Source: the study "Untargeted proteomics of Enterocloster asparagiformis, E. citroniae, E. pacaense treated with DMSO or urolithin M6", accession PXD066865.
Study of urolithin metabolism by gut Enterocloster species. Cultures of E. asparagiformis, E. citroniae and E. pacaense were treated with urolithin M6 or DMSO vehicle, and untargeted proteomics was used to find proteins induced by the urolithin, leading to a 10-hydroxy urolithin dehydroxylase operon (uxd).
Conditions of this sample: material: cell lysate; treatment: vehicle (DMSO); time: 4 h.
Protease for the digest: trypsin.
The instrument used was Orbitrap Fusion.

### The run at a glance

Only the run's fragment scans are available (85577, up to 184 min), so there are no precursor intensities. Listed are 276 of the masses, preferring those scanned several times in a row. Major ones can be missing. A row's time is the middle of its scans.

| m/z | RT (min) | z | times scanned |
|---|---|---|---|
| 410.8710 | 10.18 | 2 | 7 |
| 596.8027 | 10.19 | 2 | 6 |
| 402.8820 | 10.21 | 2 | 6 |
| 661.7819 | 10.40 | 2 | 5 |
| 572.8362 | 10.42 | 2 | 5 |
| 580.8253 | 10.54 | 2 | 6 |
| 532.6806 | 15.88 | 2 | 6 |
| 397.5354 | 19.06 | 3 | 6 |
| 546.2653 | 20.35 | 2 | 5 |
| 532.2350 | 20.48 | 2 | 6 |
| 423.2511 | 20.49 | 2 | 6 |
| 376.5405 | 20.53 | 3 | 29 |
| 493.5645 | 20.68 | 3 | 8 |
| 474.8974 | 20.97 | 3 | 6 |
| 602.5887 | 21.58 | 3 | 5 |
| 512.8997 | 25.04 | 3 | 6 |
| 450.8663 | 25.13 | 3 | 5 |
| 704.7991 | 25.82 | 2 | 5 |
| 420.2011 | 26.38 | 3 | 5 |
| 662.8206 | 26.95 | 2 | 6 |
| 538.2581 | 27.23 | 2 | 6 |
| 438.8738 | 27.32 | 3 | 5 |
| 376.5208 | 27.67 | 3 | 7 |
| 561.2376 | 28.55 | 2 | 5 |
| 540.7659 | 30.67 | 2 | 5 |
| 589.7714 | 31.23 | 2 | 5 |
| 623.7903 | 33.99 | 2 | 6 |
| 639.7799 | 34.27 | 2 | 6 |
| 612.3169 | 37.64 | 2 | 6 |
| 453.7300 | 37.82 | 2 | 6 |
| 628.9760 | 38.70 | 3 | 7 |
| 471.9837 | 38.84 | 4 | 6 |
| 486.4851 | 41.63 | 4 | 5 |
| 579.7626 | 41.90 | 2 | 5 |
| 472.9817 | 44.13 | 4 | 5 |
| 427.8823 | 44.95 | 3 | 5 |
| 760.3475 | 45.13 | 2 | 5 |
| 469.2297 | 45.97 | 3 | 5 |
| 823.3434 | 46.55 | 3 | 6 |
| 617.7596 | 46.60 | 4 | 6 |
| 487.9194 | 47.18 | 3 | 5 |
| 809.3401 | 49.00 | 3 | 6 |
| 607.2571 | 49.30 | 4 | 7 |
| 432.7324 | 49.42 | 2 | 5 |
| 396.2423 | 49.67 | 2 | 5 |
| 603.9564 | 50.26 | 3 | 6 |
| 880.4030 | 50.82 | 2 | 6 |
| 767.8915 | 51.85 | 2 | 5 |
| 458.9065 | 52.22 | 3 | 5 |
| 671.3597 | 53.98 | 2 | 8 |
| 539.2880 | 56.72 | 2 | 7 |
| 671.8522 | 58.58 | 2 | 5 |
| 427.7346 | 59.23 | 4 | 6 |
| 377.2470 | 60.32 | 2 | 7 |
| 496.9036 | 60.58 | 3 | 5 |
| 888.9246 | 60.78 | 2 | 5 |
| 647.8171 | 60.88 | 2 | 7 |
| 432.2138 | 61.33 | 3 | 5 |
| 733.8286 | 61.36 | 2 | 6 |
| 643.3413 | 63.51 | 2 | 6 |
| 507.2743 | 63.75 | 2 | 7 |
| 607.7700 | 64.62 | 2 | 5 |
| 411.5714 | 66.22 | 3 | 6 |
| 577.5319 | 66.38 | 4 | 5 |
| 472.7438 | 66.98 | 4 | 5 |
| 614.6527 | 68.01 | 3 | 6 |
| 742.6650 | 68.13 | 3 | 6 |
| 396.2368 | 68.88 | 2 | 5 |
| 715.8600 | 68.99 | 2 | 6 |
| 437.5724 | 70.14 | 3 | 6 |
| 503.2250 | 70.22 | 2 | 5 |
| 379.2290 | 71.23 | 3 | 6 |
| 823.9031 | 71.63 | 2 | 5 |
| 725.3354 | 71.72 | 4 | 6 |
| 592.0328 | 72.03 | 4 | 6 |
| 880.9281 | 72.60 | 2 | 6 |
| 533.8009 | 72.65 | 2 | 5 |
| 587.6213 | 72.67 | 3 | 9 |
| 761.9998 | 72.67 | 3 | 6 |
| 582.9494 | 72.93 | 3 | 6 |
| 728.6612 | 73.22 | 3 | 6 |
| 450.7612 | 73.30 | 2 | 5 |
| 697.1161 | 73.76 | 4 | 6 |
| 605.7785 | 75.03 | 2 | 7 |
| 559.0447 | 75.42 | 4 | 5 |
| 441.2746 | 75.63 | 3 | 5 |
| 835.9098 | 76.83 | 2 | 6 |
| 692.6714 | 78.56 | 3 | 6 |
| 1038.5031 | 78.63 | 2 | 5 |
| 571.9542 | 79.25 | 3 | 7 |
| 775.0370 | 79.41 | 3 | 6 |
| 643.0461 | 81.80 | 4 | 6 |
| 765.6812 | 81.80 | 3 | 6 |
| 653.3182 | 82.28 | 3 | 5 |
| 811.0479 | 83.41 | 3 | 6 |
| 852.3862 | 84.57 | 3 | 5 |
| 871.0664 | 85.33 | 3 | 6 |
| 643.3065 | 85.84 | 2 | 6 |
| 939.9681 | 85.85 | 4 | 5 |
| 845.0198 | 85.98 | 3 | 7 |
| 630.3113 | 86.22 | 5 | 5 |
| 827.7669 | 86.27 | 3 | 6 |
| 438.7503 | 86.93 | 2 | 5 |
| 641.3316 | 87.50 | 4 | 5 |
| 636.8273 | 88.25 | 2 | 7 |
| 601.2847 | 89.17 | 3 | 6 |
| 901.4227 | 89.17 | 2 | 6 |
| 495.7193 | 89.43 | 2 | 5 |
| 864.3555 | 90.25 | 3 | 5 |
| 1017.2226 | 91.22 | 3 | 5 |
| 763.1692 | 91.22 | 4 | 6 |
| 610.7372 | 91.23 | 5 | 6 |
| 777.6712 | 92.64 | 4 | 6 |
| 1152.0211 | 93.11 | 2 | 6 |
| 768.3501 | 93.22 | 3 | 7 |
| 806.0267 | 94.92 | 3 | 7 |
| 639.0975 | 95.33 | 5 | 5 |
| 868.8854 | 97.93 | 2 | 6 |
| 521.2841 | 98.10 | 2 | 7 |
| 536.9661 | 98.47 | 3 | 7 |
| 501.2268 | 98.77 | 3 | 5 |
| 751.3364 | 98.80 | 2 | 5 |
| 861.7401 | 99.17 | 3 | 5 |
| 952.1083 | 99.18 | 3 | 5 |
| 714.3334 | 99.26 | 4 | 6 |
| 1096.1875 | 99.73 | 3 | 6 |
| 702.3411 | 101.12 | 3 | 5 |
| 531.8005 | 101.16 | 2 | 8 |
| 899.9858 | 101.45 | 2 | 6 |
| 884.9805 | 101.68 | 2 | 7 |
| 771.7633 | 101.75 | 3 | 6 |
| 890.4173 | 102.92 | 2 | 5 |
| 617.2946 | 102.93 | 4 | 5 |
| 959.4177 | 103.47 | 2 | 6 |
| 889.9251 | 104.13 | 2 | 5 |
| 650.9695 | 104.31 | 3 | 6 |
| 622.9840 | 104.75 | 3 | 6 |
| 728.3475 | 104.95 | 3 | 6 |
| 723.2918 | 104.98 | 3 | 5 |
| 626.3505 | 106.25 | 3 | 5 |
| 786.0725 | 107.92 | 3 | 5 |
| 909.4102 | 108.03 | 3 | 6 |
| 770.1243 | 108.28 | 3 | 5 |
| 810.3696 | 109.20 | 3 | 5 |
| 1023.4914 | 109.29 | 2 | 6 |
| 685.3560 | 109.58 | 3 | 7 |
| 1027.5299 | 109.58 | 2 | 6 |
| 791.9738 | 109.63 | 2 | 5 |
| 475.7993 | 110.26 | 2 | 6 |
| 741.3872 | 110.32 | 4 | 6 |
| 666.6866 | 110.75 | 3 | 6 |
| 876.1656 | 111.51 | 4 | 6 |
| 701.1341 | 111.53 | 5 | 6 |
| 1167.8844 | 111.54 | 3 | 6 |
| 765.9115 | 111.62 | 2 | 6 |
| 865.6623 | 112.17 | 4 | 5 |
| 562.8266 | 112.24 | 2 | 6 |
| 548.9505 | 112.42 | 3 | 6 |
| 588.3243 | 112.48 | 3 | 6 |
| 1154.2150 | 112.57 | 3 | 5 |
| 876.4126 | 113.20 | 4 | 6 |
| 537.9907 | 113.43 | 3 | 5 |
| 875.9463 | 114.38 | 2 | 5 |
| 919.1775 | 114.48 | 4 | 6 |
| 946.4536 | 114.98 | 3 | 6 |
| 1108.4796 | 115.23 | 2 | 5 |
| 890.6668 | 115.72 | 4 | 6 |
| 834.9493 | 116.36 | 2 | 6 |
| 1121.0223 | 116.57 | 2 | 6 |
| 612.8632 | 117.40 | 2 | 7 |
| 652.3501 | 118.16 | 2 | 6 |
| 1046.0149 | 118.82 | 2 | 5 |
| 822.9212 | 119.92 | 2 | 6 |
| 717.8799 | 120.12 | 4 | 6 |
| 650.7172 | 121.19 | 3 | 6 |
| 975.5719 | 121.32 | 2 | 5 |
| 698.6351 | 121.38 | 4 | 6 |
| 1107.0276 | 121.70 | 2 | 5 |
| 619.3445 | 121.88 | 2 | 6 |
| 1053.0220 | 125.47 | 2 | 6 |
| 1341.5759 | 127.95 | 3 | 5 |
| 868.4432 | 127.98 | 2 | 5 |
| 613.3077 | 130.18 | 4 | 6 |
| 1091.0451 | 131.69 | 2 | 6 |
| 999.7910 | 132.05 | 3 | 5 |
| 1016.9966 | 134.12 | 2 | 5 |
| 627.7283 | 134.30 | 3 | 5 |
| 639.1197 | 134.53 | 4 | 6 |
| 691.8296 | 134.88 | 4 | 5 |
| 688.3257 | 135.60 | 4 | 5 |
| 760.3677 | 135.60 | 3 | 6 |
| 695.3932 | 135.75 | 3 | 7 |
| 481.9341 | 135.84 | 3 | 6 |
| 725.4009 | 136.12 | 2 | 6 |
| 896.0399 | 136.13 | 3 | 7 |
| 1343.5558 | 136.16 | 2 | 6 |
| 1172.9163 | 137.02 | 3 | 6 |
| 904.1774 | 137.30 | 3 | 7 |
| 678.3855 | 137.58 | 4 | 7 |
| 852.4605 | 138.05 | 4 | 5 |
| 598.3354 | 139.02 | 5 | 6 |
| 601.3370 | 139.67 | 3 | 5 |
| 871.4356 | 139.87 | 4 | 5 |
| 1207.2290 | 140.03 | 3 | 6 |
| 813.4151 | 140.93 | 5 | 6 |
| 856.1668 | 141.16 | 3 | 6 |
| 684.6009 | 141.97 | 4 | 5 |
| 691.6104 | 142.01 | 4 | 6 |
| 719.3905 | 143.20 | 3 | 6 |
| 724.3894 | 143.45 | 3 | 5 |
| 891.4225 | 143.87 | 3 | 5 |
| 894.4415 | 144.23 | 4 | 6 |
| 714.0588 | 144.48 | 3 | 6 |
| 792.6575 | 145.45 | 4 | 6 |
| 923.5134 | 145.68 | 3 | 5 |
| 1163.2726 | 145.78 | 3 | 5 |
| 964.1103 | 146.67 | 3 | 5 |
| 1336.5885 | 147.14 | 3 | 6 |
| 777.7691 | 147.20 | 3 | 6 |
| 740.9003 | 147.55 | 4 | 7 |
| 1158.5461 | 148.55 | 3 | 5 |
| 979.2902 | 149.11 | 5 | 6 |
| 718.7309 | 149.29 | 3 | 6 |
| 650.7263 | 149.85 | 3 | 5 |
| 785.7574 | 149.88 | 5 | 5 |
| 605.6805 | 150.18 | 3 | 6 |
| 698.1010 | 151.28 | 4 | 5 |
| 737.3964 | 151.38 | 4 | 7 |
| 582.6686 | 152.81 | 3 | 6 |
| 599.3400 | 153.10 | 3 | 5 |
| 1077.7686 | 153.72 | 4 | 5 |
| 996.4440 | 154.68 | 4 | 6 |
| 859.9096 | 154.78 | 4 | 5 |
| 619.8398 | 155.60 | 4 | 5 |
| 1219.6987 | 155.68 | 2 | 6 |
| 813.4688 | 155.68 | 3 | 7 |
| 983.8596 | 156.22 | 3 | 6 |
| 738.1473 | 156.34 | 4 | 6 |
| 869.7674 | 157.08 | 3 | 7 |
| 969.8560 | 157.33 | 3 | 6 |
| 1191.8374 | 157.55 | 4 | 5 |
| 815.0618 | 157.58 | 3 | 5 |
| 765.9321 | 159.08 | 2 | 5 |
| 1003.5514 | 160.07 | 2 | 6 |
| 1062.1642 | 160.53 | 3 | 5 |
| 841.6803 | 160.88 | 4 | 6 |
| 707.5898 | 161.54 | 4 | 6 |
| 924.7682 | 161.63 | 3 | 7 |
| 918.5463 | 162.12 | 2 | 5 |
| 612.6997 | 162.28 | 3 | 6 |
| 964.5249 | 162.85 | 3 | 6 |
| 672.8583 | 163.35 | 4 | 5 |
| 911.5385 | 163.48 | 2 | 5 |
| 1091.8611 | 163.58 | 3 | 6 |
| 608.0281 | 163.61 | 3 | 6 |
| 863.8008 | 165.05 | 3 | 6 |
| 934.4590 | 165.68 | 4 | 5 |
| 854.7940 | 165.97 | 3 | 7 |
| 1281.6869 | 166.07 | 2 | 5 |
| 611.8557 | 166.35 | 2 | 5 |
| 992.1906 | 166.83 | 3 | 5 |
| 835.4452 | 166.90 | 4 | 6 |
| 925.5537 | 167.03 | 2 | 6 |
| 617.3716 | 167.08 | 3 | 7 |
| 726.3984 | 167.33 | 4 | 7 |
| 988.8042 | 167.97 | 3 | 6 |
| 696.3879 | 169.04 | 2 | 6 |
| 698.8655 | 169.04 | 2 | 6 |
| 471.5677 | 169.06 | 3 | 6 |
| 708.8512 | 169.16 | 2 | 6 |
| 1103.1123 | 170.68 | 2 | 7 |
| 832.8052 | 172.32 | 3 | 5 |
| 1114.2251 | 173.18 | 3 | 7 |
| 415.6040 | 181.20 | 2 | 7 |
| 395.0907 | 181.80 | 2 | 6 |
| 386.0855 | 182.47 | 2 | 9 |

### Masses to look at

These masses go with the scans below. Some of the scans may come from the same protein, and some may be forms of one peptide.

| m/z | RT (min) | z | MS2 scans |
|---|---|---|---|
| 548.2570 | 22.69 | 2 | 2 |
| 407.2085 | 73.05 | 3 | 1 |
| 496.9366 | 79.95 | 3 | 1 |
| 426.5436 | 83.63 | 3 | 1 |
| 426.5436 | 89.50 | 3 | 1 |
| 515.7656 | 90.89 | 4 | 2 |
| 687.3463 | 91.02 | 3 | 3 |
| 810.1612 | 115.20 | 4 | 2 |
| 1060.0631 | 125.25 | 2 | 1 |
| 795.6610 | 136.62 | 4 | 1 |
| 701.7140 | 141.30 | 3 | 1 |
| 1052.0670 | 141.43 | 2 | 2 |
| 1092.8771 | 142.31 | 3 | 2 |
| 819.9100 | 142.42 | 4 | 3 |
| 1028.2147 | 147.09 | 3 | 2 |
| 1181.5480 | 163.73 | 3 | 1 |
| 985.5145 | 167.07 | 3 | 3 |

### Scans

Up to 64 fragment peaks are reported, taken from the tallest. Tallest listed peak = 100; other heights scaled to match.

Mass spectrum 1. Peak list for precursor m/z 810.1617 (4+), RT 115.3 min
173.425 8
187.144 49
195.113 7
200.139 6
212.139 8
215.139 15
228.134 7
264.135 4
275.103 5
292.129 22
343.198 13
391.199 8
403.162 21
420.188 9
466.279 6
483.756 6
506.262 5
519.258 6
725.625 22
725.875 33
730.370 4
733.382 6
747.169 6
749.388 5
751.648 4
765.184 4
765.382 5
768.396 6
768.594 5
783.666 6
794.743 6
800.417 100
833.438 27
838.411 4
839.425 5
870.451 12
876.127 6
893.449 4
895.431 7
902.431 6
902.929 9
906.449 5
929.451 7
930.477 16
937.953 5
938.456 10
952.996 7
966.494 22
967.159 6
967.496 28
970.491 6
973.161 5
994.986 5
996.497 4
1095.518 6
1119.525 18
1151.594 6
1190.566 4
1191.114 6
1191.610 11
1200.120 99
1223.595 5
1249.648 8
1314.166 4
Annotation: nothing assigned
First choice: none found

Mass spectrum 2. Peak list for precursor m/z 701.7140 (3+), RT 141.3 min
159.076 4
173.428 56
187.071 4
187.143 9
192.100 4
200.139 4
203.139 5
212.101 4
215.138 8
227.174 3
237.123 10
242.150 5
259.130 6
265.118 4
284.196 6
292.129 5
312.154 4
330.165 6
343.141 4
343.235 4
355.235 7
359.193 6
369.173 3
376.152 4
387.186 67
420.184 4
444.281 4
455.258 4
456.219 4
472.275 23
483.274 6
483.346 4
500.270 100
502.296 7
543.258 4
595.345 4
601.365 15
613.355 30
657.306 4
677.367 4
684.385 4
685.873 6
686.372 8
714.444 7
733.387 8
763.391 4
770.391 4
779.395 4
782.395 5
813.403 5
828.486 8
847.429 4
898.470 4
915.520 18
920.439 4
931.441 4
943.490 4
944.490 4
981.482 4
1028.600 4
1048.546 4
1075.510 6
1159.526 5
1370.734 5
Annotation: 502.30 y4+, 601.37 y5+ +V, 714.44 y6+ +L, 828.49 y7+ +N, 915.52 y8+ +S, 1028.60 y9+ +L, 1370.73 y13+, 685.87 y13++, 215.14 b2+ +TL, 733.39 b6+, 944.49 b9+ +PGG, 1075.51 b10+ +M, 677.37 y13-NH3++, 813.40 b7-NH3+, 187.14 a2+, 686.37 y13++ isotope
First choice: TLQYQVPGGMLSNLVNQLK, secure
Source protein: Conserved carboxylase domain protein (CLOSTASPAR_05435, C0D837, [Clostridium] asparagiforme)

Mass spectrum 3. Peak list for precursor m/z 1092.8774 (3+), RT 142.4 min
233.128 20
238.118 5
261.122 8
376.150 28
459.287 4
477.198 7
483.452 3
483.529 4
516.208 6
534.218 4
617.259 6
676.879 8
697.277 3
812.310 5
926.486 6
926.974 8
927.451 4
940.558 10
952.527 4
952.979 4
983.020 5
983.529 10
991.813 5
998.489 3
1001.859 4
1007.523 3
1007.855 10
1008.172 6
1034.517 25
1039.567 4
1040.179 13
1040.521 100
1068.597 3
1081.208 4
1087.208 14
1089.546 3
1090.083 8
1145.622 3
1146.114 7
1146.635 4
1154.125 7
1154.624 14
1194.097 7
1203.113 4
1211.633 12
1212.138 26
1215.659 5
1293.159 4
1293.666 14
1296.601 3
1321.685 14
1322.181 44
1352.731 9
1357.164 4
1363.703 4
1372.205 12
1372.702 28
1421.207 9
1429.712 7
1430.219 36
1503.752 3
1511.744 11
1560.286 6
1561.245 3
Annotation: 459.29 y4+, 940.56 y8+, 1068.60 y9+ +Q, 1215.66 y10+ +F, 1352.73 y11+ +H, 676.88 y11++, 926.49 y16++, 983.02 y17++ +L, 1039.57 y18++ +L, 1090.08 y19++ +T, 1154.13 y20++ +Q, 1211.63 y21++ +D, 1293.16 y22++ +Y, 1321.69 y23++ +G, 1372.21 y24++ +T, 1429.71 y25++ +D, 1040.18 y27+++ +PY, 534.22 b5+, 1145.62 y20-NH3++, 1203.11 y21-NH3++, 1363.70 y24-NH3++, 1421.21 y25-NH3++, 238.12 b3-H2O+, 516.21 b5-H2O+, 617.26 b6-H2O+, 1087.21 precursor-NH3+++, 376.15 internal PYD, 477.20 internal TPYD, 697.28 internal PYDTGY, 983.53 y17++ isotope, 1146.11 y20-NH3++ isotope, 1154.62 y20++ isotope, 1212.14 y21++ isotope, 1372.70 y24++ isotope
First choice: GTPYDTGYDQTLLAEIADHFQPIRDQALK, secure
Source protein: Conserved carboxylase domain protein (CLOSTASPAR_05435, C0D837, [Clostridium] asparagiforme)

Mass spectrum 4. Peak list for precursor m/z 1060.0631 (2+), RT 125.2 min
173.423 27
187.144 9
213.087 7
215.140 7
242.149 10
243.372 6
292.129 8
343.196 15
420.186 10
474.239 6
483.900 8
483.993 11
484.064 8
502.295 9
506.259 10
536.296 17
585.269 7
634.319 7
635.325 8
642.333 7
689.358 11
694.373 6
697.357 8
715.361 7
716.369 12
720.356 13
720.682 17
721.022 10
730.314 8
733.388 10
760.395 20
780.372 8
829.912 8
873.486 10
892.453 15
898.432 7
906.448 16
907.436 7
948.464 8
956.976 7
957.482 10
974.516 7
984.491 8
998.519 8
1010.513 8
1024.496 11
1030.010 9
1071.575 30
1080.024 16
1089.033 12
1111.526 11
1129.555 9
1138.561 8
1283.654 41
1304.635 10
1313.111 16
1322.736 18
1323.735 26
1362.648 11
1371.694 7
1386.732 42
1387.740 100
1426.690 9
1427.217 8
Compared with scan 2, the neutral mass is about 15.99 Da heavier. The peaks in common include that scan's b2+, b6+ and y4+. Moved by the same mass: scan 2's y13+ to 1386.73.
Annotation: 502.30 y4+, 1386.73 y13+, 215.14 b2+ +TL, 343.20 b3+ +Q, 506.26 b4+ +Y, 634.32 b5+ +Q, 733.39 b6+ +V, 1322.74 y13-CH4SO+, 716.37 b6-NH3+, 187.14 a2+, 1323.74 y13-CH4SO+ isotope
First choice: TLQYQVPGGM(ox)LSNLVNQLK, probable
Source protein: Conserved carboxylase domain protein (CLOSTASPAR_05435, C0D837, [Clostridium] asparagiforme)

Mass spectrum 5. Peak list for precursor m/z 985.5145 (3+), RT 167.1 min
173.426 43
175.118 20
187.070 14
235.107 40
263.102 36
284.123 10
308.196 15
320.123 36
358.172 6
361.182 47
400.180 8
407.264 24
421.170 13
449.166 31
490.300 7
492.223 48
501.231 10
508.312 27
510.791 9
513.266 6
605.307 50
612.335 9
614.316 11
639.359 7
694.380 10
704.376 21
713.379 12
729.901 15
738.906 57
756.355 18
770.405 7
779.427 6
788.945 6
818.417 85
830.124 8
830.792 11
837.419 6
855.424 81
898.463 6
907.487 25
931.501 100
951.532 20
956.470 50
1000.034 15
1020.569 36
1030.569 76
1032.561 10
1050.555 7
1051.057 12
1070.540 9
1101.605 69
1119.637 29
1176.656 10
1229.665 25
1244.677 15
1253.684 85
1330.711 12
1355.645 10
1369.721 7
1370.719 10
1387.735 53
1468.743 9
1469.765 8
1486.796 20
Annotation: 175.12 y1+ +R, 361.18 y3+ +GE, 492.22 y4+ +M, 605.31 y5+ +I, 704.38 y6+ +V, 818.42 y7+ +N, 931.50 y8+ +L, 1030.57 y9+ +V, 1101.61 y10+ +A, 1229.67 y11+ +Q, 1330.71 y12+ +T, 1387.74 y13+ +G, 1486.80 y14+ +V, 1000.03 y19++, 1050.56 y20++ +T, 1253.68 y24++, 263.10 b2+ +DF, 320.12 b3+ +G, 449.17 b4+ +E, 756.36 b7+ +PPL, 855.42 b8+ +V, 956.47 b9+ +T, 1355.65 b13+, 1369.72 y13-H2O+, 1469.77 y14-NH3+, 1244.68 y24-H2O++, 837.42 b8-H2O+, 235.11 a2+, 421.17 a4+, 187.07 internal GE, 284.12 internal GEP, 308.20 internal PPL, 358.17 internal GTQA, 400.18 internal PSSQ, 407.26 internal PPLV, 508.31 internal PPLVT, 513.27 internal PSSQI, 612.34 internal PSSQIV, 1051.06 y20++ isotope, 1370.72 y13-H2O+ isotope
First choice: DFGEPPLVTPSSQIVGTQAVLNVIMGER, secure
Source protein: Conserved carboxylase domain protein (CLOSTASPAR_05435, C0D837, [Clostridium] asparagiforme)

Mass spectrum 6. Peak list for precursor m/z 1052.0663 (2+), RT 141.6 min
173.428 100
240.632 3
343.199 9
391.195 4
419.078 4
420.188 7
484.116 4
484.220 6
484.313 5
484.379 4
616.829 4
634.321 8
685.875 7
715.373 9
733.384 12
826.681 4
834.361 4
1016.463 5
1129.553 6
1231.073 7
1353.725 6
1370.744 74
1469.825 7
Same neutral mass as scan 2, in a different charge state and at about the same time. Shared peaks include scan 2's b6+, y13+ and y13++.
Annotation: 1370.74 y13+, 685.88 y13++, 1469.83 y14+ +V, 343.20 b3+ +TLQ, 634.32 b5+ +YQ, 733.38 b6+ +V, 1353.73 y13-NH3+, 715.37 b6-H2O+, 391.20 internal YQV, 420.19 internal QYQ
First choice: TLQYQVPGGMLSNLVNQLK, uncertain
Source protein: Conserved carboxylase domain protein (CLOSTASPAR_05435, C0D837, [Clostridium] asparagiforme), if the peptide is right

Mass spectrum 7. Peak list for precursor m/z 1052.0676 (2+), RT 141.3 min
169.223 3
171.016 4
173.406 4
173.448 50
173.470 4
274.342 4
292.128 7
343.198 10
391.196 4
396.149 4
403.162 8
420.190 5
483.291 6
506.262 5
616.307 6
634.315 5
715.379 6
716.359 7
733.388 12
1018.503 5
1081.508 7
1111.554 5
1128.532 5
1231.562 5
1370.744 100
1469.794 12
Against scan 4, the neutral mass is about 15.99 Da lighter. Shared peaks include that scan's b3+, b4+, b5+ and b6+. Shifted by that mass: scan 4's y13+ to 1370.74.
Annotation: 1370.74 y13+, 1469.79 y14+ +V, 343.20 b3+ +TLQ, 506.26 b4+ +Y, 634.32 b5+ +Q, 733.39 b6+ +V, 616.31 b5-H2O+, 715.38 b6-H2O+, 716.36 b6-NH3+, 292.13 internal QY, 391.20 internal YQV, 420.19 internal QYQ
First choice: TLQYQVPGGMLSNLVNQLK, uncertain
Source protein: Conserved carboxylase domain protein (CLOSTASPAR_05435, C0D837, [Clostridium] asparagiforme), if the peptide is right

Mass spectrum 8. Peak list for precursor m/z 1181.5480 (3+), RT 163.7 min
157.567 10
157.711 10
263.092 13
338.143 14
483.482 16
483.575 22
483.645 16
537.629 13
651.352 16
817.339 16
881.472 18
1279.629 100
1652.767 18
Annotation: 651.35 y5+, 881.47 y7+ +VM, 1279.63 y11+, 1652.77 y15+, 817.34 b8+
First choice: AVEAGC[+58.0055]DIIDC[+58.0055]AMSPLALGTSQPATEVMVETFR via the M+1 peak, uncertain
Source protein: Conserved carboxylase domain protein (CLOSTASPAR_05435, C0D837, [Clostridium] asparagiforme), if the peptide is right

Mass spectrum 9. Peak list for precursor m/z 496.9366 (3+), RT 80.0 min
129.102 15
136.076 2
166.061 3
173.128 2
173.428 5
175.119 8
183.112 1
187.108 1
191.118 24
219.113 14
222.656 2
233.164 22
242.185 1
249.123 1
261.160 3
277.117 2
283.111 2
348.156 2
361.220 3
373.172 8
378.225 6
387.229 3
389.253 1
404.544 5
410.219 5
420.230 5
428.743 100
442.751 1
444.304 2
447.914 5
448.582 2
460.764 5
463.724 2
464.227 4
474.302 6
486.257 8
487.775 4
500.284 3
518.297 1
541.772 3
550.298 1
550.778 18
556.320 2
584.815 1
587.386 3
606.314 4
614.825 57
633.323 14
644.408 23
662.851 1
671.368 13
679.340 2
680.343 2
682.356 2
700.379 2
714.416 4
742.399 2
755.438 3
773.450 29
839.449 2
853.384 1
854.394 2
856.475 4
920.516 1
Annotation: 175.12 y1+ +R, 444.30 y3+ +RL, 222.66 y3++, 856.48 y6+ +PWE, 428.74 y6++, 486.26 y7++ +D, 550.78 y8++ +E, 614.83 y9++ +K, 410.22 y9+++, 671.37 y10++ +L, 447.91 y10+++, 261.16 b2+ +FL, 389.25 b3+ +K, 518.30 b4+ +E, 633.32 b5+ +D, 556.32 y4-NH3+, 742.40 y5-NH3+, 839.45 y6-NH3+, 420.23 y6-NH3++, 541.77 y8-H2O++, 606.31 y9-NH3++, 662.85 y10-NH3++, 500.28 b4-H2O+, 233.16 a2+, 242.19 internal LK, 373.17 internal KED
First choice: FLKEDPWERLR, secure
Source protein: Conserved carboxylase domain protein (CLOSTASPAR_05435, C0D837, [Clostridium] asparagiforme)

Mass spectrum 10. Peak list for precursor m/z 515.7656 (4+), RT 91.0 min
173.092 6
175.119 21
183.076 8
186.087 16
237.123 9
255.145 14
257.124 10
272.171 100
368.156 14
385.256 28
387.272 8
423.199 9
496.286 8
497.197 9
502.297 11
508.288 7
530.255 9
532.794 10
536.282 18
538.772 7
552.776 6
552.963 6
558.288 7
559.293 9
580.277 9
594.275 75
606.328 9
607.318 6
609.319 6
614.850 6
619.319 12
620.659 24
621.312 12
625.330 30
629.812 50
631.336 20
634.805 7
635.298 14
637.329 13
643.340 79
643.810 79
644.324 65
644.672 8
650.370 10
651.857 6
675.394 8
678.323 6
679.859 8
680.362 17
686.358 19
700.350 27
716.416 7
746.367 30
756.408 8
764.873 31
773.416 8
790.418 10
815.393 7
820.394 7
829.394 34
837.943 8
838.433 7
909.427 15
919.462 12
Annotation: 175.12 y1+ +R, 272.17 y2+ +P, 385.26 y3+ +I, 643.34 y5+ +EE, 651.86 y10++, 773.42 y12++ +DK, 837.94 y13++ +E, 620.66 y15+++ +GQ, 255.15 y2-NH3+, 496.29 y4-H2O+, 625.33 y5-H2O+, 183.08 b2-H2O+, 368.16 b4-H2O+, 497.20 b5-H2O+, 594.28 b10-H2O++, 643.81 b11-H2O++, 700.35 b12-H2O++, 764.87 b13-H2O++, 829.39 b14-H2O++, 173.09 a2+, 186.09 internal GQ, 257.12 internal AGQ
First choice: EAGQEDKYRQVLEEIPR, secure
Source protein: Conserved carboxylase domain protein (CLOSTASPAR_05435, C0D837, [Clostridium] asparagiforme)

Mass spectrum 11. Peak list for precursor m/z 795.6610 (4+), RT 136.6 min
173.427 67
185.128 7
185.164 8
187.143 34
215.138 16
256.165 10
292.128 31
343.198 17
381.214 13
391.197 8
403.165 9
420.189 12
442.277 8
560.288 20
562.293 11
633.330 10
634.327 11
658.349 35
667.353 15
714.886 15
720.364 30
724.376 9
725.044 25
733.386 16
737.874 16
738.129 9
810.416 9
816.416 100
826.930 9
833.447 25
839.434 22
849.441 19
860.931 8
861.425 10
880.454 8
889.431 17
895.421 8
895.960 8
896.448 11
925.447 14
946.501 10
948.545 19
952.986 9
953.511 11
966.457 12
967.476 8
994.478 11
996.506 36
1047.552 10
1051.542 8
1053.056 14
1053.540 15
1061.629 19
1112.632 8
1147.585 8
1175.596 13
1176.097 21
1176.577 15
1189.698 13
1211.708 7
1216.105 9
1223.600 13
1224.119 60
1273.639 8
Against scan 2, this peptide measures about 1076.49 Da heavier. The peaks in common include scan 2's b2+ and b6+. Shifted by that mass, divided by the ion's charge: that scan's y13++ to 1224.12 (y22++ here).
Annotation: 895.42 y7+, 966.46 y8+ +A, 1223.60 y10+ +KE, 839.43 y14++, 895.96 y15++ +L, 952.99 y16++ +N, 996.51 y17++ +S, 1053.06 y18++ +L, 1175.60 y21++ +GGM, 1224.12 y22++ +P, 816.42 y22+++, 1273.64 y23++ +V, 849.44 y23+++, 215.14 b2+ +TL, 343.20 b3+ +Q, 634.33 b5+ +YQ, 733.39 b6+ +V, 724.38 y12-NH3++, 187.14 a2+, 391.20 internal YQV, 420.19 internal QYQ, 1176.10 y21++ isotope
First choice: TLQYQVPGGMLSNLVNQLKEAGQEDKYR, probable
Source protein: Conserved carboxylase domain protein (CLOSTASPAR_05435, C0D837, [Clostridium] asparagiforme)
Probable co-eluting peptide: LAAFQIQNLLVAYK (2+, m/z 796.46): 185.13 b2+, 256.17 b3+, 381.21 y3+, 948.55 y8+, 1061.63 y9+, 1189.70 y10+, 1211.71 b11+

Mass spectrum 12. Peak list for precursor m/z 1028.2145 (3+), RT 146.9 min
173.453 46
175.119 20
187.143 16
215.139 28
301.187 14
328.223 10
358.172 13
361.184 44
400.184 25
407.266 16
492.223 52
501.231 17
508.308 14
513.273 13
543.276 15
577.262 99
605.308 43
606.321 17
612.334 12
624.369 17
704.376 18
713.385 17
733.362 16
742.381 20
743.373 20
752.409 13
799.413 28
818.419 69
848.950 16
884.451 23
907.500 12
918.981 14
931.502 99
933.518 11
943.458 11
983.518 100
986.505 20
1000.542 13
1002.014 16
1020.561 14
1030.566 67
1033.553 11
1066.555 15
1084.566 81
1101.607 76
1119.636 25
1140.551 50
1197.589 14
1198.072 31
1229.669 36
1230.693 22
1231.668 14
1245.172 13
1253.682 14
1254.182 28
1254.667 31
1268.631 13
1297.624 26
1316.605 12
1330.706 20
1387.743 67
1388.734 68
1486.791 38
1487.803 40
Relative to scan 5, this peptide measures about 128.10 Da heavier. Recurring here: that scan's y8+, y9+, y10+, y11+, y12+, y13+, y14+ and y24++. Moved by the same mass: that scan's b4+ to 577.26 (b5+ here), b7+ to 884.45 (b8+ here), b8+ to 983.52 (b9+ here), b9+ to 1084.57 (b10+ here).
Annotation: 175.12 y1+ +R, 361.18 y3+ +GE, 492.22 y4+ +M, 605.31 y5+ +I, 704.38 y6+ +V, 818.42 y7+ +N, 931.50 y8+ +L, 1030.57 y9+ +V, 1101.61 y10+ +A, 1229.67 y11+ +Q, 1330.71 y12+ +T, 1387.74 y13+ +G, 1486.79 y14+ +V, 1253.68 y24++, 577.26 b5+, 884.45 b8+ +PPL, 983.52 b9+ +V, 1084.57 b10+ +T, 742.38 b14++, 1245.17 y24-NH3++, 1066.56 b10-H2O+, 733.36 b14-H2O++, 918.98 b18-NH3++, 358.17 internal GTQA, 400.18 internal PSSQ, 407.27 internal PPLV, 612.33 internal PSSQIV, 1254.18 y24++ isotope, 1388.73 y13+ isotope, 1487.80 y14+ isotope
First choice: KDFGEPPLVTPSSQIVGTQAVLNVIMGER, secure
Source protein: Conserved carboxylase domain protein (CLOSTASPAR_05435, C0D837, [Clostridium] asparagiforme)

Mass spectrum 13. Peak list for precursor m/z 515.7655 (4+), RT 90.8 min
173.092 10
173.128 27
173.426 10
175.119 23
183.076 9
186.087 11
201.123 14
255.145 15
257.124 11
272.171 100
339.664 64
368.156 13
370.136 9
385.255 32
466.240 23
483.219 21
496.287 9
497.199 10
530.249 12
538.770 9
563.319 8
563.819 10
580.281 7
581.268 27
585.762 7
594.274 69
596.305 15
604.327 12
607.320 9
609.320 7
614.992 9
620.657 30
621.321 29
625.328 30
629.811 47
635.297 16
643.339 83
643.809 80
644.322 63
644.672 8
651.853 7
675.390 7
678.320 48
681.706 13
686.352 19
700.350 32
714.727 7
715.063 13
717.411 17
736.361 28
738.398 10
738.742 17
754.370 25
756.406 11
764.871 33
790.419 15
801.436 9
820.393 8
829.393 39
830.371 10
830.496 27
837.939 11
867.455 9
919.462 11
The same precursor as scan 10 and at about the same time. The peaks in common include scan 10's y1+, y2+, y3+, y5+, y13++ and y15+++.
Annotation: 175.12 y1+ +R, 272.17 y2+ +P, 385.26 y3+ +I, 643.34 y5+ +EE, 837.94 y13++, 620.66 y15+++ +GQ, 255.15 y2-NH3+, 496.29 y4-H2O+, 625.33 y5-H2O+, 183.08 b2-H2O+, 368.16 b4-H2O+, 497.20 b5-H2O+, 530.25 b9-H2O++, 594.27 b10-H2O++, 643.81 b11-H2O++, 700.35 b12-H2O++, 764.87 b13-H2O++, 829.39 b14-H2O++, 173.09 a2+, 186.09 internal GQ, 257.12 internal AGQ
First choice: EAGQEDKYRQVLEEIPR, probable
Source protein: Conserved carboxylase domain protein (CLOSTASPAR_05435, C0D837, [Clostridium] asparagiforme)

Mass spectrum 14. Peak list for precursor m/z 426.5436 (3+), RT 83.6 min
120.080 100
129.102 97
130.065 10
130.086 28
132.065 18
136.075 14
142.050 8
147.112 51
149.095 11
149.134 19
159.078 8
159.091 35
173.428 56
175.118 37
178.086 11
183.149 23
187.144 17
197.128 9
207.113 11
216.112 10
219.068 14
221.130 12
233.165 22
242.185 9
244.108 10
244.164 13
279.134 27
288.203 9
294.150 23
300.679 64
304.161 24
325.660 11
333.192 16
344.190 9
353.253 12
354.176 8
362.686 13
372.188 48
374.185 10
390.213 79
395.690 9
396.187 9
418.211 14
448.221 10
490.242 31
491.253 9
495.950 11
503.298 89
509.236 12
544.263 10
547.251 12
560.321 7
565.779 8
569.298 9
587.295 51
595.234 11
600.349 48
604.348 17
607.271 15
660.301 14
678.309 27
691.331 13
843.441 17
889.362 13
Against scan 9, the neutral mass is about 211.18 Da lighter. Recurring here: scan 9's y1+. Shifted by that mass, divided by the ion's charge: that scan's y9++ to 509.24 (y7++ here), y10++ to 565.78 (y8++ here).
Annotation: 175.12 y1+ +R, 304.16 y2+ +E, 490.24 y3+ +W, 587.30 y4+ +P, 294.15 y4++, 509.24 y7++ +K(cm)ED, 565.78 y8++ +L, 691.33 b5+, 233.17 a2+, 544.26 internal LK(cm)ED, 120.08 imm. F, 159.09 imm. W
First choice: FLK(cm)EDPWER, uncertain
Source protein: Conserved carboxylase domain protein (CLOSTASPAR_05435, C0D837, [Clostridium] asparagiforme), if the peptide is right

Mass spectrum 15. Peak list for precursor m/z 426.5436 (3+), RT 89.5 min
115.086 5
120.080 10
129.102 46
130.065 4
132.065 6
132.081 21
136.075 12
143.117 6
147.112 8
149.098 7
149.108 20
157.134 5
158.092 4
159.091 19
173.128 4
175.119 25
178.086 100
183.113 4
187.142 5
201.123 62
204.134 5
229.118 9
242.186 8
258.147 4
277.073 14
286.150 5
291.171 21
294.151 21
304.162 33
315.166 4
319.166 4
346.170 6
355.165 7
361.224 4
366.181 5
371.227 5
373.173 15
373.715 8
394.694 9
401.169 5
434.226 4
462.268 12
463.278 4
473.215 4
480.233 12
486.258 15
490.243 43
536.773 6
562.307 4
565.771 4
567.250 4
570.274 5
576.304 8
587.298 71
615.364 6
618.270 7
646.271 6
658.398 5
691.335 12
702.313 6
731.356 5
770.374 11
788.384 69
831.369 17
Annotation: nothing assigned
First choice: no confident match

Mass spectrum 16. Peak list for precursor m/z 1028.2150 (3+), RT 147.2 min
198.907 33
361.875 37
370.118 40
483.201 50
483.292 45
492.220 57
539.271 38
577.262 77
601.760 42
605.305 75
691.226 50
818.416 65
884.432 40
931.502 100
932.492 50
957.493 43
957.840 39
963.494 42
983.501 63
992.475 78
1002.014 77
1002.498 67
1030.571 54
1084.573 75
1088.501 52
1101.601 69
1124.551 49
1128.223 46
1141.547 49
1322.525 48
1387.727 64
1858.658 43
The same precursor as scan 12 and at about the same time. Recurring here: scan 12's b10+, y4+, y5+, y7+, y8+, y9+, y10+ and y13+.
Annotation: 492.22 y4+, 605.31 y5+ +I, 818.42 y7+ +NV, 931.50 y8+ +L, 1030.57 y9+ +V, 1101.60 y10+ +A, 1387.73 y13+ +GTQ, 577.26 b5+, 983.50 b9+, 1084.57 b10+ +T
First choice: KDFGEPPLVTPSSQIVGTQAVLNVIMGER, probable
Source protein: Conserved carboxylase domain protein (CLOSTASPAR_05435, C0D837, [Clostridium] asparagiforme)

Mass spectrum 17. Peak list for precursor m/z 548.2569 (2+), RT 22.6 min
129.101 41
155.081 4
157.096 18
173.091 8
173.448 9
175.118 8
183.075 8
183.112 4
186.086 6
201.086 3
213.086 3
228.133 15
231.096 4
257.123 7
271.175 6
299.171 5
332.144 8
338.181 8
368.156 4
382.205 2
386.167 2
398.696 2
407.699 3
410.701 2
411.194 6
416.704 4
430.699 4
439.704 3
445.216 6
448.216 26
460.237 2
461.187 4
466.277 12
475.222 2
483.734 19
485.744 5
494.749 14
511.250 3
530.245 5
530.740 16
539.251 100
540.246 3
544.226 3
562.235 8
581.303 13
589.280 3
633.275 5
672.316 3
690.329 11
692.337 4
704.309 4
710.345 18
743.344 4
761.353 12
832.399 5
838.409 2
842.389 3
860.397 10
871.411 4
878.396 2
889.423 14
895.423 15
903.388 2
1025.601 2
Annotation: 175.12 y1+ +R, 338.18 y2+ +Y, 466.28 y3+ +K, 581.30 y4+ +D, 710.35 y5+ +E, 838.41 y6+ +Q, 895.42 y7+ +G, 448.22 y7++, 483.73 y8++ +A, 201.09 b2+ +EA, 386.17 b4+ +GQ, 692.34 y5-H2O+, 410.70 y6-H2O++, 411.19 y6-NH3++, 878.40 y7-NH3+, 439.70 y7-NH3++, 475.22 y8-NH3++, 183.08 b2-H2O+, 368.16 b4-H2O+, 903.39 b8-H2O+, 173.09 a2+, 539.25 precursor-H2O++, 186.09 internal GQ, 257.12 internal AGQ
First choice: EAGQEDKYR, secure
Source protein: Conserved carboxylase domain protein (CLOSTASPAR_05435, C0D837, [Clostridium] asparagiforme)

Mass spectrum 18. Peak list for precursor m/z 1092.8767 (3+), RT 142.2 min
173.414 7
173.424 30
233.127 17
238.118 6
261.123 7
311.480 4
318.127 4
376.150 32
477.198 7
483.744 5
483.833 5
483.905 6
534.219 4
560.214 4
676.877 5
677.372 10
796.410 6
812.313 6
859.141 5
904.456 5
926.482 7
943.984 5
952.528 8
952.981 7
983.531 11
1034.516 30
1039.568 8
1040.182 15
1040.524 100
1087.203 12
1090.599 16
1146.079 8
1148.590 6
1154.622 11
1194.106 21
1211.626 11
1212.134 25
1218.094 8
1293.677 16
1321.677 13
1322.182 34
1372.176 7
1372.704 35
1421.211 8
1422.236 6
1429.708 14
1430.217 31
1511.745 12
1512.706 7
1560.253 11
Same precursor as scan 3 and at about the same time. Recurring here: that scan's b5+, y11++, y16++, y18++, y21++, y23++, y25++ and y27+++.
Annotation: 676.88 y11++, 926.48 y16++, 1039.57 y18++ +LL, 1211.63 y21++ +DQT, 1321.68 y23++ +GY, 1429.71 y25++ +DT, 1040.18 y27+++ +PY, 534.22 b5+, 1421.21 y25-NH3++, 238.12 b3-H2O+, 1087.20 precursor-NH3+++, 1212.13 y21++ isotope, 1322.18 y23++ isotope, 1430.22 y25++ isotope
First choice: GTPYDTGYDQTLLAEIADHFQPIRDQALK, probable
Source protein: Conserved carboxylase domain protein (CLOSTASPAR_05435, C0D837, [Clostridium] asparagiforme)

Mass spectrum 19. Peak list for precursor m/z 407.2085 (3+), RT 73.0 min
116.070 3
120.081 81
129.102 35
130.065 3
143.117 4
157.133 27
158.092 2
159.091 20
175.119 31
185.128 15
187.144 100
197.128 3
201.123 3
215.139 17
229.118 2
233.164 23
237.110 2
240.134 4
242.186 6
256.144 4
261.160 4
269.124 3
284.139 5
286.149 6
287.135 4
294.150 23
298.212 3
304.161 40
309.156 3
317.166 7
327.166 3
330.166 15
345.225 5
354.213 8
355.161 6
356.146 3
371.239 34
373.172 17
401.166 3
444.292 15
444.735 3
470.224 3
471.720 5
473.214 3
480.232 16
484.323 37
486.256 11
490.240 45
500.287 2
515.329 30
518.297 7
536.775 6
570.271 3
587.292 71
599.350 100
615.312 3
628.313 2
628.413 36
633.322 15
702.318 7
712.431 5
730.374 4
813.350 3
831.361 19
Against scan 9, this peptide measures about 269.18 Da lighter. The peaks in common include scan 9's b2+, b4+, b5+ and y1+. Moved by the same mass, divided by the ion's charge: scan 9's y6+ to 587.29 (y4+ here), y6++ to 294.15 (y4++ here), y9++ to 480.23 (y7++ here), y10++ to 536.78 (y8++ here).
Annotation: 175.12 y1+ +R, 304.16 y2+ +E, 490.24 y3+ +W, 587.29 y4+ +P, 294.15 y4++, 702.32 y5+ +D, 831.36 y6+ +E, 480.23 y7++ +K, 536.78 y8++ +L, 261.16 b2+ +FL, 518.30 b4+ +KE, 633.32 b5+ +D, 317.17 b5++, 730.37 b6+ +P, 158.09 y1-NH3+, 286.15 y2-H2O+, 287.14 y2-NH3+, 473.21 y3-NH3+, 237.11 y3-NH3++, 570.27 y4-NH3+, 813.35 y6-H2O+, 471.72 y7-NH3++, 371.24 b3-H2O+, 500.29 b4-H2O+, 615.31 b5-H2O+, 233.16 a2+, 242.19 internal LK, 256.14 internal PW-CO, 284.14 internal PW, 355.16 internal KED-H2O, 373.17 internal KED, 470.22 internal KEDP, 486.26 internal LKED, 120.08 imm. F, 159.09 imm. W
First choice: FLKEDPWER, secure
Source protein: Conserved carboxylase domain protein (CLOSTASPAR_05435, C0D837, [Clostridium] asparagiforme)
Probable co-eluting peptide: AIIAVAVR (2+, m/z 406.77): 185.13 b2+, 298.21 b3+, 345.23 y3+, 444.29 y4+, 515.33 y5+, 628.41 y6+

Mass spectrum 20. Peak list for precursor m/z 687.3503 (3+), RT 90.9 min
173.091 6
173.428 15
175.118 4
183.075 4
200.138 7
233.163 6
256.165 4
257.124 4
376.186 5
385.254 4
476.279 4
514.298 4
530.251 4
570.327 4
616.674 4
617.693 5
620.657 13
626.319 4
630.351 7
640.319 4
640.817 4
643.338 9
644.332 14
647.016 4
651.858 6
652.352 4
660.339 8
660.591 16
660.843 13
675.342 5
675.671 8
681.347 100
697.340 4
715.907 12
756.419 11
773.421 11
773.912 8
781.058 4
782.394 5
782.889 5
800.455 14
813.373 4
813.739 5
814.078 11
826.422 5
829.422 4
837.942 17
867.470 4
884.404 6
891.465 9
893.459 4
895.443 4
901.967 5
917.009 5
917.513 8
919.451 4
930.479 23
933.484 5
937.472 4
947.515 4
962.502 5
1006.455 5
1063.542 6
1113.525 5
Same neutral mass as scan 13, at another charge and at about the same time. The peaks in common include scan 13's y1+, y3+, y5+, y13++ and y15+++.
Annotation: 175.12 y1+ +R, 385.25 y3+ +IP, 514.30 y4+ +E, 643.34 y5+ +E, 756.42 y6+ +L, 570.33 y9++ +RQV, 651.86 y10++ +Y, 715.91 y11++ +K, 773.42 y12++ +D, 837.94 y13++ +E, 901.97 y14++ +Q, 930.48 y15++ +G, 620.66 y15+++, 644.33 y16+++ +A, 626.32 y5-NH3+, 829.42 y13-NH3++, 893.46 y14-NH3++, 183.08 b2-H2O+, 173.09 a2+, 681.35 precursor-H2O+++, 257.12 internal AGQ
First choice: EAGQEDKYRQVLEEIPR, secure
Source protein: Conserved carboxylase domain protein (CLOSTASPAR_05435, C0D837, [Clostridium] asparagiforme)

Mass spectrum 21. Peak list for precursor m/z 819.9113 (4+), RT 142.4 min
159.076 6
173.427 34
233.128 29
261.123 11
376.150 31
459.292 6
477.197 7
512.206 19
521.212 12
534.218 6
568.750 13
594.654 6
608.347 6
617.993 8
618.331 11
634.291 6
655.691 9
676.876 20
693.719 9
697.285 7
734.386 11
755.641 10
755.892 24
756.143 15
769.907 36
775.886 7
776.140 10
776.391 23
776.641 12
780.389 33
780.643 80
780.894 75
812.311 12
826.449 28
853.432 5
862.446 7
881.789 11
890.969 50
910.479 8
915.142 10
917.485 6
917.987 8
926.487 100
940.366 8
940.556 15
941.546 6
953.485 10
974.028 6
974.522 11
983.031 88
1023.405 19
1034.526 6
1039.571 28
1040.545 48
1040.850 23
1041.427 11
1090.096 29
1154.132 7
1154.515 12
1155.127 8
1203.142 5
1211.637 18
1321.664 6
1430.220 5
Same neutral mass as scan 3, at another charge and at about the same time. Shared peaks include that scan's y8+, y11++, y16++, y17++, y18++, y19++, y20++ and y21++.
Annotation: 459.29 y4+, 940.56 y8+, 608.35 y10++ +FQ, 676.88 y11++ +H, 734.39 y12++ +D, 769.91 y13++ +A, 826.45 y14++ +I, 890.97 y15++ +E, 926.49 y16++ +A, 617.99 y16+++, 983.03 y17++ +L, 655.69 y17+++, 1039.57 y18++ +L, 1090.10 y19++ +T, 1154.13 y20++ +Q, 1211.64 y21++ +D, 862.45 y22+++ +Y, 915.14 y24+++ +TG, 953.49 y25+++ +D, 780.39 y27++++ +PY, 159.08 b2+ +GT, 534.22 b5+ +PYD, 917.49 y16-H2O++, 974.03 y17-H2O++, 974.52 y17-NH3++, 233.13 internal PY-CO, 261.12 internal PY, 376.15 internal PYD, 477.20 internal TPYD, 697.29 internal PYDTGY, 618.33 y16+++ isotope, 780.64 y27++++ isotope, 780.89 y27++++ 2nd isotope, 917.99 y16-H2O++ isotope
First choice: GTPYDTGYDQTLLAEIADHFQPIRDQALK, secure
Source protein: Conserved carboxylase domain protein (CLOSTASPAR_05435, C0D837, [Clostridium] asparagiforme)

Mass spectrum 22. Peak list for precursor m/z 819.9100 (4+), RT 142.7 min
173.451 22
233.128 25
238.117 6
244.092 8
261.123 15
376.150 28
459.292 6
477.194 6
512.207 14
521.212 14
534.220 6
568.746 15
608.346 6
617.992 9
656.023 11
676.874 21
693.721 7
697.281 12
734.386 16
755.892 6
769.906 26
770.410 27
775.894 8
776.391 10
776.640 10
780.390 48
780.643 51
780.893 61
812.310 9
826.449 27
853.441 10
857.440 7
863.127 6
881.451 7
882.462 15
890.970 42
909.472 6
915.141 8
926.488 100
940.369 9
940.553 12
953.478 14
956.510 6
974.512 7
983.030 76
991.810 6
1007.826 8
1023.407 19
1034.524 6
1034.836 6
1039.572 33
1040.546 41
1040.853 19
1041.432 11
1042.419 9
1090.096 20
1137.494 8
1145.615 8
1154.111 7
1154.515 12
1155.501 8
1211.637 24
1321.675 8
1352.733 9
Same neutral mass as scan 3, in a different charge state and at about the same time. Recurring here: scan 3's y11++, y16++, y17++, y18++, y19++, y20++, y21++ and y23++.
Annotation: 459.29 y4+, 940.55 y8+, 608.35 y10++ +FQ, 1352.73 y11+ +H, 676.87 y11++, 734.39 y12++ +D, 769.91 y13++ +A, 826.45 y14++ +I, 890.97 y15++ +E, 926.49 y16++ +A, 617.99 y16+++, 983.03 y17++ +L, 1039.57 y18++ +L, 1090.10 y19++ +T, 1154.11 y20++ +Q, 1211.64 y21++ +D, 1321.68 y23++ +GY, 881.45 y23+++, 915.14 y24+++ +T, 953.48 y25+++ +D, 1007.83 y26+++ +Y, 780.39 y27++++ +P, 534.22 b5+, 882.46 y15-NH3++, 974.51 y17-NH3++, 1145.62 y20-NH3++, 238.12 b3-H2O+, 233.13 internal PY-CO, 244.09 internal DQ, 261.12 internal PY, 376.15 internal PYD, 477.19 internal TPYD, 697.28 internal PYDTGY, 770.41 y13++ isotope, 780.64 y27++++ isotope, 780.89 y27++++ 2nd isotope
First choice: GTPYDTGYDQTLLAEIADHFQPIRDQALK, secure
Source protein: Conserved carboxylase domain protein (CLOSTASPAR_05435, C0D837, [Clostridium] asparagiforme)

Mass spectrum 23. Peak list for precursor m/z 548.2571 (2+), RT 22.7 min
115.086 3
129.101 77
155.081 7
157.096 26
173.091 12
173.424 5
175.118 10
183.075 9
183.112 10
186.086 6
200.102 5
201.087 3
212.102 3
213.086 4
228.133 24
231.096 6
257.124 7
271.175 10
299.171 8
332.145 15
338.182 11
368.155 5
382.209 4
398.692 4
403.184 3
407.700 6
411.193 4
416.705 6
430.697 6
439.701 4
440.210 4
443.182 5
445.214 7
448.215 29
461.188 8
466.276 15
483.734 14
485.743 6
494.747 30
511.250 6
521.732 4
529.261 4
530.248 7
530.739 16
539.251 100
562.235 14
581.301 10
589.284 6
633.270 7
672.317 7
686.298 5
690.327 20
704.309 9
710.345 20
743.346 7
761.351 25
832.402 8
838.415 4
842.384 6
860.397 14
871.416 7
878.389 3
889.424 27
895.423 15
Same precursor as scan 17 and at about the same time. The peaks in common include scan 17's y1+, y2+, y3+, y4+, y5+, y7+, y7++ and y8++.
Annotation: 175.12 y1+ +R, 338.18 y2+ +Y, 466.28 y3+ +K, 581.30 y4+ +D, 710.35 y5+ +E, 895.42 y7+ +GQ, 448.22 y7++, 483.73 y8++ +A, 201.09 b2+ +EA, 411.19 y6-NH3++, 439.70 y7-NH3++, 183.08 b2-H2O+, 368.16 b4-H2O+, 173.09 a2+, 539.25 precursor-H2O++, 257.12 internal AGQ
First choice: EAGQEDKYR, secure
Source protein: Conserved carboxylase domain protein (CLOSTASPAR_05435, C0D837, [Clostridium] asparagiforme)

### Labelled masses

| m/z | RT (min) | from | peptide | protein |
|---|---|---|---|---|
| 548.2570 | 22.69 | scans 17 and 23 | EAGQEDKYR | Conserved carboxylase domain protein (C0D837) |
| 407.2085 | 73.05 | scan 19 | FLKEDPWER | Conserved carboxylase domain protein (C0D837) |
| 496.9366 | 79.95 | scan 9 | FLKEDPWERLR | Conserved carboxylase domain protein (C0D837) |
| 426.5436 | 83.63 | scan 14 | FLK(cm)EDPWER (uncertain) | Conserved carboxylase domain protein (C0D837), if the peptide is right |
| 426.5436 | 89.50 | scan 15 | unknown | - |
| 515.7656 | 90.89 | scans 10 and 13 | EAGQEDKYRQVLEEIPR | Conserved carboxylase domain protein (C0D837) |
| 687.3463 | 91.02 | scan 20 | EAGQEDKYRQVLEEIPR | Conserved carboxylase domain protein (C0D837) |
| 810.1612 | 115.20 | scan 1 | unknown | - |
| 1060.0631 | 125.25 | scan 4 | TLQYQVPGGM(ox)LSNLVNQLK | Conserved carboxylase domain protein (C0D837) |
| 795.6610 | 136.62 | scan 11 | TLQYQVPGGMLSNLVNQLKEAGQEDKYR | Conserved carboxylase domain protein (C0D837) |
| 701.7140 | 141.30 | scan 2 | TLQYQVPGGMLSNLVNQLK | Conserved carboxylase domain protein (C0D837) |
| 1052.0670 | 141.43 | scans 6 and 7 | TLQYQVPGGMLSNLVNQLK (uncertain) | Conserved carboxylase domain protein (C0D837), if the peptide is right |
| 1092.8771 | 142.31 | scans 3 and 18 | GTPYDTGYDQTLLAEIADHFQPIRDQALK | Conserved carboxylase domain protein (C0D837) |
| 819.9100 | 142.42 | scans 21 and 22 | GTPYDTGYDQTLLAEIADHFQPIRDQALK | Conserved carboxylase domain protein (C0D837) |
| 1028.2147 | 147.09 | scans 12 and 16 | KDFGEPPLVTPSSQIVGTQAVLNVIMGER | Conserved carboxylase domain protein (C0D837) |
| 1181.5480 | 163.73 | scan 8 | AVEAGC[+58.0055]DIIDC[+58.0055]AMSPLALGTSQPATEVMVETFR via the M+1 peak (uncertain) | Conserved carboxylase domain protein (C0D837), if the peptide is right |
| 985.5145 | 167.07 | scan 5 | DFGEPPLVTPSSQIVGTQAVLNVIMGER | Conserved carboxylase domain protein (C0D837) |

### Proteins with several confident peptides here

- Scans 2, 3, 4, 5, 9, 10, 11, 12, 13, 16, 17, 18, 19, 20, 21, 22 and 23: 9 peptides of Conserved carboxylase domain protein (CLOSTASPAR_05435, C0D837, [Clostridium] asparagiforme). These scans cover residues 62-72, 256-284, 299-334 and 337-365 of its 470 residues. Scans 6, 7, 8 and 14 may belong here too.